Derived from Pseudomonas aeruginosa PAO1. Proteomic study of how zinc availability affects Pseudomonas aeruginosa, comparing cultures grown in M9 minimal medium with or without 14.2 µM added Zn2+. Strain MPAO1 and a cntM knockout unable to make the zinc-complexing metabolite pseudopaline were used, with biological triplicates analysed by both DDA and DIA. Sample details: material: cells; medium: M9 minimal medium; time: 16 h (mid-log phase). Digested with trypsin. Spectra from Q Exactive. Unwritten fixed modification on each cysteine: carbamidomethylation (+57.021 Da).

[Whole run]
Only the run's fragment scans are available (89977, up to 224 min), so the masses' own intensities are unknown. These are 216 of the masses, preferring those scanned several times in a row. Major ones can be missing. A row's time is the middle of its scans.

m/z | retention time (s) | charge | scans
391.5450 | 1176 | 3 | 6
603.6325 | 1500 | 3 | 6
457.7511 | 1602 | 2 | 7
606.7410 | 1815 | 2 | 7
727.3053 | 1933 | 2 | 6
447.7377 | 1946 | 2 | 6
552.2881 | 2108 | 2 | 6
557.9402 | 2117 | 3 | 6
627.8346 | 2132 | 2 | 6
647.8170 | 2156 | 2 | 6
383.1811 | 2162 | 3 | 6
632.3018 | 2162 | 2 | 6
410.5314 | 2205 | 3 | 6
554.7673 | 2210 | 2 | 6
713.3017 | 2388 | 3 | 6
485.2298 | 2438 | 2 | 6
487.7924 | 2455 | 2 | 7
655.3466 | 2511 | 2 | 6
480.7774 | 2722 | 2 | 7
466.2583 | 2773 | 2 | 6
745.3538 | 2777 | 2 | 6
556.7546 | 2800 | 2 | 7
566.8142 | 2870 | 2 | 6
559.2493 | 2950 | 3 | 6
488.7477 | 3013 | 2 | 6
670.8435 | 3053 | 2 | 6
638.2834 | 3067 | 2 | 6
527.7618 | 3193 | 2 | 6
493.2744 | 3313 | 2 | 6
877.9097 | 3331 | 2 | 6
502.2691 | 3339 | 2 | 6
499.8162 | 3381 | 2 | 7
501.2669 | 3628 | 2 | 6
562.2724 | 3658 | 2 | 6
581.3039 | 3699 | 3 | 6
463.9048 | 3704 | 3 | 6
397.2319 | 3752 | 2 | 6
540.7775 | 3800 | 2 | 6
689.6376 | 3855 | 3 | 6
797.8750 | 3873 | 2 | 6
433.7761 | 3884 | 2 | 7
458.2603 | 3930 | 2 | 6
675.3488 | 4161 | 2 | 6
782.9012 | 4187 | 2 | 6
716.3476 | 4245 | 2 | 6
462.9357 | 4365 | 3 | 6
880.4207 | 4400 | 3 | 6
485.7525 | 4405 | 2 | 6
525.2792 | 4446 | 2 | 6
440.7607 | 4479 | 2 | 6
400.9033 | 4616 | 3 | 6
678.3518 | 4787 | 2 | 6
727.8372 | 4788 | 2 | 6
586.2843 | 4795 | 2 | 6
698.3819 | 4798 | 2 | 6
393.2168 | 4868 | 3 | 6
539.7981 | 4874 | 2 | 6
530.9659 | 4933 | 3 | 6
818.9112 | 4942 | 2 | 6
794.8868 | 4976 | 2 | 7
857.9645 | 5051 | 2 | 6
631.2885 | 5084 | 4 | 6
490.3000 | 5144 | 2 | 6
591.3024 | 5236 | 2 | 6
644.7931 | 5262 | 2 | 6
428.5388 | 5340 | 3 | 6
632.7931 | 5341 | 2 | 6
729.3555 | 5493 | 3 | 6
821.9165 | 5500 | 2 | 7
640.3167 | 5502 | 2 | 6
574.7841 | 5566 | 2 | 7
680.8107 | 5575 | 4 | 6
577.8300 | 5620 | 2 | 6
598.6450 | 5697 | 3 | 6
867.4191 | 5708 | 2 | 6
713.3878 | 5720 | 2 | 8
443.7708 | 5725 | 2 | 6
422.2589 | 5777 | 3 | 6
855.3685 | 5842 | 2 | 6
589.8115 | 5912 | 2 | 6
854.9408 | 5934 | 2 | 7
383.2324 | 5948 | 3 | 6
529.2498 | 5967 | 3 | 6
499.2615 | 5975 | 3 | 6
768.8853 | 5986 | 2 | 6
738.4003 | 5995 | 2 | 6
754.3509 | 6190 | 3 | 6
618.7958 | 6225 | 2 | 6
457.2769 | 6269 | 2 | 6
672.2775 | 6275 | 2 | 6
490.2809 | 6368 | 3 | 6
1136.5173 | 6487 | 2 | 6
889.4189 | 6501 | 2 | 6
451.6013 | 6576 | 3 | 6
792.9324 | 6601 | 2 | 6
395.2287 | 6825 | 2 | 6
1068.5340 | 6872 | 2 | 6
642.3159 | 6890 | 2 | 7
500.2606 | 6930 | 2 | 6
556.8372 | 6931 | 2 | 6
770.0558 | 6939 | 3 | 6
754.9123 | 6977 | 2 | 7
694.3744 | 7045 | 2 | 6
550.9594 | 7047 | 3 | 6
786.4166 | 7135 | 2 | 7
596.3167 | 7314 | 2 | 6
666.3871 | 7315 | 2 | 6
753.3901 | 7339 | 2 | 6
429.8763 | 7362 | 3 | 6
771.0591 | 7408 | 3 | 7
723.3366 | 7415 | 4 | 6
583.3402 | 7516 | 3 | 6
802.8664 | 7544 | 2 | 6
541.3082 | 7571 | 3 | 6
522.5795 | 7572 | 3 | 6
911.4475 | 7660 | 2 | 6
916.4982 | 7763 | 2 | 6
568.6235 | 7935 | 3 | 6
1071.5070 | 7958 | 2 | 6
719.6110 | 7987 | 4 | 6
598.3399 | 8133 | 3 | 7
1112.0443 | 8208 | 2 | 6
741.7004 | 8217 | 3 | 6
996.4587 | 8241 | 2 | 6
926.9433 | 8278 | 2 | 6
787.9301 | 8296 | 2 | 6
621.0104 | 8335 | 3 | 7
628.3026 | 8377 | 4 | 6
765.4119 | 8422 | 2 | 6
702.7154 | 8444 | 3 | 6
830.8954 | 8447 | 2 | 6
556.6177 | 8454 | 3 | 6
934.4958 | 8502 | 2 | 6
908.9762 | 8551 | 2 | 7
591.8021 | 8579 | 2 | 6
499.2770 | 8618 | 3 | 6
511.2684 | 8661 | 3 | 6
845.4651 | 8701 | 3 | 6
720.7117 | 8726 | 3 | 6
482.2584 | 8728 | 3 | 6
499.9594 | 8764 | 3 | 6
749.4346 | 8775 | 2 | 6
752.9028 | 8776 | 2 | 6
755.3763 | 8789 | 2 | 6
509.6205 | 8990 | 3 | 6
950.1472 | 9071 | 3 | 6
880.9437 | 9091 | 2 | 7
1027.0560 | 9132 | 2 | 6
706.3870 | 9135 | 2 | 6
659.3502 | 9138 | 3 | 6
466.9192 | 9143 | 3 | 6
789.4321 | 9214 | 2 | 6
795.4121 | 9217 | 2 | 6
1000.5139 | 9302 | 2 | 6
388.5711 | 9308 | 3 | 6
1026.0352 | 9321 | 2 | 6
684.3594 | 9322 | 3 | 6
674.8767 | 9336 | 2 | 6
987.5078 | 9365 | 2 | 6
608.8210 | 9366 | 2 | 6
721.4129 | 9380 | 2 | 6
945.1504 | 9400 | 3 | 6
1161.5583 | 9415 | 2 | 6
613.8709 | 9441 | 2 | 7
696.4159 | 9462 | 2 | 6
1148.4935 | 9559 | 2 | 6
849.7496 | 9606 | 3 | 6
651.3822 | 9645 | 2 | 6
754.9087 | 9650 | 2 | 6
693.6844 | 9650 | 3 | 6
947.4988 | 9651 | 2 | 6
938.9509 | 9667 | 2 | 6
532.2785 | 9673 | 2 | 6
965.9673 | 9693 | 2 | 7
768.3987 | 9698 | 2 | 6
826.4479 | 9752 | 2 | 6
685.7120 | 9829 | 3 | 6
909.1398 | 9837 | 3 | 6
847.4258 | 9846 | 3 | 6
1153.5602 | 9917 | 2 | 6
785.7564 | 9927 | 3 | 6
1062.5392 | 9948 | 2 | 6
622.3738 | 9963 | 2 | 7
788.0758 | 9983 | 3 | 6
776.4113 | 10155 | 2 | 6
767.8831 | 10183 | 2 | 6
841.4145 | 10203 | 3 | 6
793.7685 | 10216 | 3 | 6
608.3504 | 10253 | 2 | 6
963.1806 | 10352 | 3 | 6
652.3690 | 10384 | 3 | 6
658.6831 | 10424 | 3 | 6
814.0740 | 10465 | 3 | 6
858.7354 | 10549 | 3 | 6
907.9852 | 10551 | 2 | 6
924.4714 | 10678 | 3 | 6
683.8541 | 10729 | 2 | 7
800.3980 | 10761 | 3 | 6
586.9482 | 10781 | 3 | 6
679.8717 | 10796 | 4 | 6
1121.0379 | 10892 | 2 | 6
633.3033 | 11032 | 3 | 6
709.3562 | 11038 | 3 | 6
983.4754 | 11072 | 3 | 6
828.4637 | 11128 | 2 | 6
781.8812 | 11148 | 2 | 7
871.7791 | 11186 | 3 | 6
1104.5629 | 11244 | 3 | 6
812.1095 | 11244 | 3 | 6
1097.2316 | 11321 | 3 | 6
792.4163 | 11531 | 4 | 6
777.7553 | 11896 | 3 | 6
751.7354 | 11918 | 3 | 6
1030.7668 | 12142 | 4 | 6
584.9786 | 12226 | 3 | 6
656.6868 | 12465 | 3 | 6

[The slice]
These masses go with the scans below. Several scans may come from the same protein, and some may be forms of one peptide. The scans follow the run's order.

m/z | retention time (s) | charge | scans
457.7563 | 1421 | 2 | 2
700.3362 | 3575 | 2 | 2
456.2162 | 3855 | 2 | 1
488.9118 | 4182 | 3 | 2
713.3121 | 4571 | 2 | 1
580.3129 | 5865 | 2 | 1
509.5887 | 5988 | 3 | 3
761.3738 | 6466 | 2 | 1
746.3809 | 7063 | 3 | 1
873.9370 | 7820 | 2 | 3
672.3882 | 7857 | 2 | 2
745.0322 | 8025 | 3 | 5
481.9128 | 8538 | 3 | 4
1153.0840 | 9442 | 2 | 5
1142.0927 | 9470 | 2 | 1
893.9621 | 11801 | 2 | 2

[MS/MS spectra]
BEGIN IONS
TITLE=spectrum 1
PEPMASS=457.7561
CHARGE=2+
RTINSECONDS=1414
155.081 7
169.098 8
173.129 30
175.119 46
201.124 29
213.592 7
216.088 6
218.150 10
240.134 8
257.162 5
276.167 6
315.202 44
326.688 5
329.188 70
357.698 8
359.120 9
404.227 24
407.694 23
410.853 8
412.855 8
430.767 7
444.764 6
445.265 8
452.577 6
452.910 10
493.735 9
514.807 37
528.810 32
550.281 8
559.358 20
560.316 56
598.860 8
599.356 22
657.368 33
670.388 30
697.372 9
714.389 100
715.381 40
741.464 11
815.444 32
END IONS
Proposed peptide: VTGPGVQTR (99%)
Interpreted peaks:
mz,ion
175.119,y1
276.167,y2
404.227,y3
560.316,y5
657.368,y6
329.188,y6²⁺
714.389,y7
357.698,y7²⁺
815.444,y8
201.124,b2
240.134,b3-H2O
173.129,a2
155.081,int GP

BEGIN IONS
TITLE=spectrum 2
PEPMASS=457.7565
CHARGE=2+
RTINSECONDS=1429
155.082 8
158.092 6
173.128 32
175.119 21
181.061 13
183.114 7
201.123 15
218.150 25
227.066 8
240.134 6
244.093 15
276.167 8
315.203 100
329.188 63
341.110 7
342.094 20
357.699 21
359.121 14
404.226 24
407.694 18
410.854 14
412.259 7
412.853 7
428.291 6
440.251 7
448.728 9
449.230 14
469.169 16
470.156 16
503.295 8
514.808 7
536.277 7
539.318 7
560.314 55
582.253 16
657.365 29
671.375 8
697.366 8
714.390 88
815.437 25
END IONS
Same precursor as scan 1 and at about the same time. Recurring here: that scan's y2, y3, y5, y6, y6²⁺, y7, y7²⁺ and y8.
Proposed peptide: VTGPGVQTR (99%)
Interpreted peaks:
mz,ion
175.119,y1
276.167,y2
404.226,y3
503.295,y4
560.314,y5
657.365,y6
329.188,y6²⁺
714.390,y7
357.699,y7²⁺
815.437,y8
201.123,b2
158.092,y1-NH3
697.366,y7-NH3
183.114,b2-H2O
240.134,b3-H2O
173.128,a2
155.082,int GP

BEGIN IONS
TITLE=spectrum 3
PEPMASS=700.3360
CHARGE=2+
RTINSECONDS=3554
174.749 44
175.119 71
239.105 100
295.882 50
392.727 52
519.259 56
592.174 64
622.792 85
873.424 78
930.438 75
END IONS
Proposed peptide: INQNGPQETGWR (80%); alternatively other (20%)
Interpreted peaks:
mz,ion
175.119,y1
519.259,y4
873.424,y7
930.438,y8

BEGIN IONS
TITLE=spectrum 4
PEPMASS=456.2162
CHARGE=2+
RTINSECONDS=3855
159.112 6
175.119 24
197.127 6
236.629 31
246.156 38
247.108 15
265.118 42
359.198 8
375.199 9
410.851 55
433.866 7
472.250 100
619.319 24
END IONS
Proposed peptide: EYFPEAR (99%)
Interpreted peaks:
mz,ion
175.119,y1
246.156,y2
375.199,y3
472.250,y4
236.629,y4²⁺
619.319,y5
265.118,a2

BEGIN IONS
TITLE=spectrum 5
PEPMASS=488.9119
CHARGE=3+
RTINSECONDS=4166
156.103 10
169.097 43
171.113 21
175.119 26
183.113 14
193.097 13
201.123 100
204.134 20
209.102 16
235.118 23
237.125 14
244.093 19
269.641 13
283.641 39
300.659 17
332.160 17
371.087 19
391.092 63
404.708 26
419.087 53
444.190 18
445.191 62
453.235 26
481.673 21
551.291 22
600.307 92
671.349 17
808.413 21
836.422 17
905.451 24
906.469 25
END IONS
Proposed peptide: DIPAYPHAPEQAR (90%)
Interpreted peaks:
mz,ion
175.119,y1
600.307,y5
300.659,y5²⁺
671.349,y6
808.413,y7
404.708,y7²⁺
905.451,y8
453.235,y8²⁺
201.123,a2
332.160,int PAY

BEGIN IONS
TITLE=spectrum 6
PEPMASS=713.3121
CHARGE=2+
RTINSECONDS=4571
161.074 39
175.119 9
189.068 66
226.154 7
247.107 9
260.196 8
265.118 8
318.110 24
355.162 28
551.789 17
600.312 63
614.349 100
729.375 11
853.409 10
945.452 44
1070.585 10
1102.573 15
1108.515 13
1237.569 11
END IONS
Proposed peptide: GMEYSEDPEQIK (99%)
Interpreted peaks:
mz,ion
260.196,y2
614.349,y5
729.375,y6
945.452,y8
1108.515,y9
1237.569,y10
189.068,b2
318.110,b3
161.074,a2
355.162,int PEQ

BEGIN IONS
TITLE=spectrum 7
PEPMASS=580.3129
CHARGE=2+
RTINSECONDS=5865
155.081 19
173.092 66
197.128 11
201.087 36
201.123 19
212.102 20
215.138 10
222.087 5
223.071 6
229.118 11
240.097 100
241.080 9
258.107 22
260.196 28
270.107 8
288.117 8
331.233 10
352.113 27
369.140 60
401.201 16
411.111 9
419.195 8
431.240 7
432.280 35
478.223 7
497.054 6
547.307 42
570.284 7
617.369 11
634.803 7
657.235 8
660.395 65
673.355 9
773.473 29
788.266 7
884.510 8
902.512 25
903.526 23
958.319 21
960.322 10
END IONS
Proposed peptide: EQEILDTALK (99%)
Interpreted peaks:
mz,ion
260.196,y2
331.233,y3
432.280,y4
547.307,y5
660.395,y6
773.473,y7
902.512,y8
258.107,b2
884.510,y8-H2O
240.097,b2-H2O
241.080,b2-NH3
369.140,b3-H2O
155.081,int TA-H2O
173.092,int TA
201.123,int LD-CO
229.118,int LD
270.107,int DTA-H2O
288.117,int DTA
401.201,int LDTA

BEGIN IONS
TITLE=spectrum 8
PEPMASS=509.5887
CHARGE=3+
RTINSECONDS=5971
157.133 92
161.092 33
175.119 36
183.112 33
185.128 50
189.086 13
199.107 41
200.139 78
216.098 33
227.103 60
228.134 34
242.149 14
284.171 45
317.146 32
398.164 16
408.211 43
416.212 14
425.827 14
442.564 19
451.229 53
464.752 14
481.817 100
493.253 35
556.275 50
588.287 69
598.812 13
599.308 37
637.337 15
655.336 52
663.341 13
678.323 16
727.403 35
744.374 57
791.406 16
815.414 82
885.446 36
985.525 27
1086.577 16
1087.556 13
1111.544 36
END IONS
Proposed peptide: TSQVPEMVEELHK (99%)
Interpreted peaks:
mz,ion
284.171,y2
655.336,y5
885.446,y7
1111.544,y9
556.275,y9²⁺
189.086,b2
317.146,b3
416.212,b4
161.092,a2
Probably co-isolated: ALQQTGLAGVHFER [z=3] - y1 175.119, b2 185.128, y3 451.229, y4 588.287, y6 744.374, y7 815.414, y9 985.525

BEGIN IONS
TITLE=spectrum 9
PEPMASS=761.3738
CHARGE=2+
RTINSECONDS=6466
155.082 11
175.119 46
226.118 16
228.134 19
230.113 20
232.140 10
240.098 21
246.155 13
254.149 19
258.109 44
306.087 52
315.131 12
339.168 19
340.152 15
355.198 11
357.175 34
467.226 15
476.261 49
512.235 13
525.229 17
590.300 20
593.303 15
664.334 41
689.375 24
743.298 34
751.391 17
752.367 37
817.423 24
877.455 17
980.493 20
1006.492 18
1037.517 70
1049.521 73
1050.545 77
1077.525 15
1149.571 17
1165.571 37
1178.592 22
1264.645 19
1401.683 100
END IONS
Proposed peptide: QEVQGYQVNPFGR (99%)
Interpreted peaks:
mz,ion
175.119,y1
232.140,y2
476.261,y4
590.300,y5
689.375,y6
817.423,y7
980.493,y8
1037.517,y9
1165.571,y10
1264.645,y11
258.109,b2
357.175,b3
240.098,b2-H2O
339.168,b3-H2O
340.152,b3-NH3
467.226,b4-H2O
525.229,b5-NH3
230.113,a2
752.367,prec-H2O²⁺
228.134,int VQ
Probably co-isolated: ATVATAENVAAFEAR [z=2] - y2 246.155, y5 593.303, y8 877.455, y9 1006.492, y10 1077.525

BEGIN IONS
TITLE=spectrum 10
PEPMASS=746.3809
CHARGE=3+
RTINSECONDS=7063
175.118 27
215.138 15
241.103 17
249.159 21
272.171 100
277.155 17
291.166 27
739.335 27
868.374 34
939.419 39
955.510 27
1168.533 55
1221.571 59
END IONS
Proposed peptide: YLAKPGDPLITQAESSDFQR isolated at M+1 (90%)
Interpreted peaks:
mz,ion
175.118,y1
739.335,y6
868.374,y7
939.419,y8
1168.533,y10
277.155,b2
955.510,b9
249.159,a2
215.138,int IT

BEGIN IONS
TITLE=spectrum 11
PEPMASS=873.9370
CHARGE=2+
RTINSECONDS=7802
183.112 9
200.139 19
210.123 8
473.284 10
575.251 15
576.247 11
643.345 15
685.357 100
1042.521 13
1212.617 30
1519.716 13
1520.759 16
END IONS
Proposed peptide: QVSGYGLEIDPDNIAR (90%)
Interpreted peaks:
mz,ion
473.284,y4
685.357,y6
1042.521,y9
1212.617,y11
1519.716,y14
210.123,b2-H2O
575.251,b6-NH3
200.139,a2

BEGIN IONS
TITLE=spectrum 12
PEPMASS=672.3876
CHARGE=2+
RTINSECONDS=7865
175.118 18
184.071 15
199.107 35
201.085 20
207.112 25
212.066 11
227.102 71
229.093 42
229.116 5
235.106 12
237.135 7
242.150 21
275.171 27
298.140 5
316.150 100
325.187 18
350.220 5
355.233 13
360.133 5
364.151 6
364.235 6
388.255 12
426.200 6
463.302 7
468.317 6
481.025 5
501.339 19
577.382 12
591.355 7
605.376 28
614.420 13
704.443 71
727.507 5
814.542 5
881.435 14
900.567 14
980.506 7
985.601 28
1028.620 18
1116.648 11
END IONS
Proposed peptide: LQLIHVPVQPEA (99%)
Interpreted peaks:
mz,ion
316.150,y3
242.150,b2
355.233,b3
468.317,b4
605.376,b5
704.443,b6
900.567,b8
1028.620,b9
201.085,y2-H2O
298.140,y3-H2O
426.200,y4-H2O
577.382,a5
199.107,int PE-CO
227.102,int PE
237.135,int HV
325.187,int PVQ
350.220,int IHV
364.235,int LIH
463.302,int LIHV
Probably co-isolated: NNMGNSLLLIGAK [z=2] - b2 229.093, y3 275.171, b3 360.133, y4 388.255, y5 501.339, y6 614.420, y7 727.507, y8 814.542, y10 985.601, y11 1116.648

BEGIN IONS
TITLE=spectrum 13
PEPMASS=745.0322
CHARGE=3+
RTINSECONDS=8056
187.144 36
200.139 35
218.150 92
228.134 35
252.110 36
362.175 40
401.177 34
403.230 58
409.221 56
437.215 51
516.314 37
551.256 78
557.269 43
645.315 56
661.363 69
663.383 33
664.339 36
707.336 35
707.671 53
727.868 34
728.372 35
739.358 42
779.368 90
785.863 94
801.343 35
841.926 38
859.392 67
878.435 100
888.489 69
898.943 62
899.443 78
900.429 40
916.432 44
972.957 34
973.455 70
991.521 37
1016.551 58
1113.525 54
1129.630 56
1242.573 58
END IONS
Proposed peptide: LGEHNIDVLEGNEQFINAAK with a sodium ion in place of a proton (+21.982 Da); the site is not settled (90%)
Interpreted peaks:
mz,ion
218.150,y2
403.230,y4
516.314,y5
663.383,y6
1113.525,y10
557.269,y10²⁺
1242.573,y11
727.868,y13²⁺
841.926,y15²⁺
898.943,y16²⁺
645.315,y17³⁺
707.336,y19³⁺
437.215,b4
551.256,b5
664.339,b6
779.368,b7
878.435,b8
991.521,b9
785.863,b14²⁺
859.392,b15²⁺
972.957,b17²⁺
200.139,y2-H2O
409.221,a4
739.358,prec-NH3³⁺
228.134,int NI
252.110,int HN
707.671,y19³⁺+i
728.372,y13²⁺+i
899.443,y16²⁺+i
973.455,b17²⁺+i

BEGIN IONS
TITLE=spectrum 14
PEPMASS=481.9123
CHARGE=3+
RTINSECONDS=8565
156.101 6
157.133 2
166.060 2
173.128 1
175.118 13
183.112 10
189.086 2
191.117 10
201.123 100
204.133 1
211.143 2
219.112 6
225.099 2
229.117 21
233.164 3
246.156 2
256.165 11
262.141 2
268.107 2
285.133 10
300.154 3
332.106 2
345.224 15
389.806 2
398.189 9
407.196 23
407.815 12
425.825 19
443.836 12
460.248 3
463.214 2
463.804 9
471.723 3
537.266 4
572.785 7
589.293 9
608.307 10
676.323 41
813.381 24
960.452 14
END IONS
Proposed peptide: DLAALFHSEDVAR (99%)
Interpreted peaks:
mz,ion
175.118,y1
246.156,y2
345.224,y3
460.248,y4
589.293,y5
676.323,y6
813.381,y7
407.196,y7²⁺
960.452,y8
537.266,y9²⁺
572.785,y10²⁺
608.307,y11²⁺
229.117,b2
300.154,b3
398.189,y7-H2O²⁺
471.723,y8-H2O²⁺
201.123,a2
225.099,int HS
256.165,int LAA
285.133,int FH
332.106,int SED

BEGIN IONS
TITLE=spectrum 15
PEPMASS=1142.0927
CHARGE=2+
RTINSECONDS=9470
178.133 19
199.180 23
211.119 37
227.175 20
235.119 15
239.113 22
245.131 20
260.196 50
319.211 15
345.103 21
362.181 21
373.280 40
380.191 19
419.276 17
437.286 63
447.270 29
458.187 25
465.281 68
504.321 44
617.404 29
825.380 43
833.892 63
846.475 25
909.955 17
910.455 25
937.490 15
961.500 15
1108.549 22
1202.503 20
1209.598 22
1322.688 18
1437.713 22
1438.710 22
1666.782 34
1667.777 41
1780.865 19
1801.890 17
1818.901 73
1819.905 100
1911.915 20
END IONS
Proposed peptide: IITHPNFNGNTLDNDIMLIK (99%)
Interpreted peaks:
mz,ion
260.196,y2
373.280,y3
504.321,y4
617.404,y5
846.475,y7
961.500,y8
1818.901,y16
909.955,y16²⁺
227.175,b2
465.281,b4
937.490,b8
1108.549,b10
1209.598,b11
1322.688,b12
1437.713,b13
1666.782,b15
833.892,b15²⁺
1801.890,y16-NH3
447.270,b4-H2O
825.380,b15-NH3²⁺
199.180,a2
437.286,a4
211.119,int TH-CO
235.119,int HP
239.113,int TH
245.131,int IM
345.103,int DND
458.187,int LDND
910.455,y16²⁺+i
1438.710,b13+i
1667.777,b15+i
1819.905,y16+i

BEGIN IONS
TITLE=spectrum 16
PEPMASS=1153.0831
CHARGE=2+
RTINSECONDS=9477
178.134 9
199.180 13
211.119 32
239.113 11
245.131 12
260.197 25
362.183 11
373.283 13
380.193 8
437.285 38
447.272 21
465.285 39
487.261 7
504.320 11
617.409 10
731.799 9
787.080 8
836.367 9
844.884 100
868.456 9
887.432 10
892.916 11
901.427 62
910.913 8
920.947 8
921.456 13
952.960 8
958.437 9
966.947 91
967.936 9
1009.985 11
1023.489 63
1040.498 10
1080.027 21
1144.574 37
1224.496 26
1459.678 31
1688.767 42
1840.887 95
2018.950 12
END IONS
Proposed peptide: IITHPNFNGNTLDNDIMLIK, carrying a sodium ion in place of a proton (+21.982 Da) at an undetermined site (40%); alternatively other (60%)
Interpreted peaks:
mz,ion
260.197,y2
373.283,y3
504.320,y4
617.409,y5
868.456,y7
1840.887,y16
920.947,y16²⁺
465.285,b4
1688.767,b15
844.884,b15²⁺
901.427,b16²⁺
966.947,b17²⁺
1023.489,b18²⁺
1080.027,b19²⁺
447.272,b4-H2O
836.367,b15-NH3²⁺
892.916,b16-NH3²⁺
958.437,b17-NH3²⁺
199.180,a2
437.285,a4
1144.574,prec-NH3²⁺
211.119,int TH-CO
239.113,int TH
245.131,int IM
921.456,y16²⁺+i

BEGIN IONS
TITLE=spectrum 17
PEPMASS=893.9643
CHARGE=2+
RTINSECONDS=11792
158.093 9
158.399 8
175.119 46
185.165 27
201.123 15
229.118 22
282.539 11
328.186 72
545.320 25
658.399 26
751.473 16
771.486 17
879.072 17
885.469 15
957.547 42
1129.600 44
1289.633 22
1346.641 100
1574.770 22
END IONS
Proposed peptide: VLDLGCGDGELLAWLR (99%)
Interpreted peaks:
mz,ion
175.119,y1
545.320,y4
658.399,y5
771.486,y6
957.547,y8
1129.600,y10
1289.633,y11
1346.641,y12
1574.770,y14
328.186,b3
158.093,y1-NH3
185.165,a2
201.123,int LD-CO
229.118,int LD

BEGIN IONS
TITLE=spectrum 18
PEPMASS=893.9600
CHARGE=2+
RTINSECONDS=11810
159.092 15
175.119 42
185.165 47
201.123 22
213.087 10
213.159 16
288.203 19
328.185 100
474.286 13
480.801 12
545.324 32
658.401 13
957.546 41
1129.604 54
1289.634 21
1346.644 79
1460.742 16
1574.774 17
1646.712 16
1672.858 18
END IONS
Same precursor as scan 17 and at about the same time. Recurring here: scan 17's y1, y4, y5, y8, y10, y11, y12 and y14.
Proposed peptide: VLDLGCGDGELLAWLR (99%)
Interpreted peaks:
mz,ion
175.119,y1
288.203,y2
474.286,y3
545.324,y4
658.401,y5
957.546,y8
1129.604,y10
1289.634,y11
1346.644,y12
1574.774,y14
213.159,b2
328.185,b3
185.165,a2
159.092,Imm-W

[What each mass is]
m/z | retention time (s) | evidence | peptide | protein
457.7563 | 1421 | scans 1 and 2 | VTGPGVQTR | Methionine biosynthesis protein MetW (Q9I6A6)
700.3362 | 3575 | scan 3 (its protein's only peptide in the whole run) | INQNGPQETGWR (uncertain) | Peptidase M14 domain-containing protein (Q9HZF4), if the peptide is right (rests on one peptide)
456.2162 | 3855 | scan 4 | EYFPEAR | mqo1
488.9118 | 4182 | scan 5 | DIPAYPHAPEQAR | Probable binding protein component of ABC dipeptide transporter (Q9HTN7)
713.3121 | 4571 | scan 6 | GMEYSEDPEQIK | mqo1
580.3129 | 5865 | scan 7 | EQEILDTALK | Probable transcriptional regulator (Q9HZP1)
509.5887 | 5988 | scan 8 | TSQVPEMVEELHK | Probable transcriptional regulator (Q9HZP1)
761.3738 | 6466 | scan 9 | QEVQGYQVNPFGR | Probable binding protein component of ABC dipeptide transporter (Q9HTN7)
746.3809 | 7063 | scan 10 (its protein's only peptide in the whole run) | YLAKPGDPLITQAESSDFQR isolated at M+1 | Peptidase M14 domain-containing protein (Q9HZF4) (rests on one peptide)
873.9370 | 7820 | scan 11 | QVSGYGLEIDPDNIAR | Methionine biosynthesis protein MetW (Q9I6A6)
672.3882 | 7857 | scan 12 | LQLIHVPVQPEA | mqo1
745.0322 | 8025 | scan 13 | LGEHNIDVLEGNEQFINAAK with a sodium ion in place of a proton (+21.982 Da) (unlocalised) | Trypsin (P00761) of Sus scrofa, a contaminant
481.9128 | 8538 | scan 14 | DLAALFHSEDVAR | Probable transcriptional regulator (Q9HZP1)
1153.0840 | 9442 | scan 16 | IITHPNFNGNTLDNDIMLIK plus a sodium ion in place of a proton (+21.982 Da), site not determined (only a guess) | Trypsin (P00761) of Sus scrofa, a contaminant, if the peptide is right
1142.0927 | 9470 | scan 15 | IITHPNFNGNTLDNDIMLIK | Trypsin (P00761) of Sus scrofa, a contaminant
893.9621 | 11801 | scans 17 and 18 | VLDLGCGDGELLAWLR | Methionine biosynthesis protein MetW (Q9I6A6)

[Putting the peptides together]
- Scans 1, 2, 11, 17 and 18: 3 peptides of Methionine biosynthesis protein MetW (PA0389, Q9I6A6). These scans cover residues 18-33, 37-52 and 194-202 of its 206 residues.
- Scans 4, 6 and 12: 3 peptides of Probable malate:quinone oxidoreductase 1 (mqo1, Q9HYF4). These scans cover residues 163-174, 399-405 and 512-523 of its 523 residues.
- Scans 5 and 9: 2 peptides of Probable binding protein component of ABC dipeptide transporter (PA5317, Q9HTN7). These scans cover residues 341-353 and 504-516 of its 526 residues.
- Scans 7, 8 and 14: 3 peptides of Probable transcriptional regulator (PA2957, Q9HZP1). These scans cover residues 15-24, 71-83 and 116-128 of its 212 residues.
- Scans 13 and 15: 2 peptides of Trypsin (P00761, Sus scrofa), a common contaminant. These scans cover residues 58-97 of its 231 residues. Scan 16 may belong here too.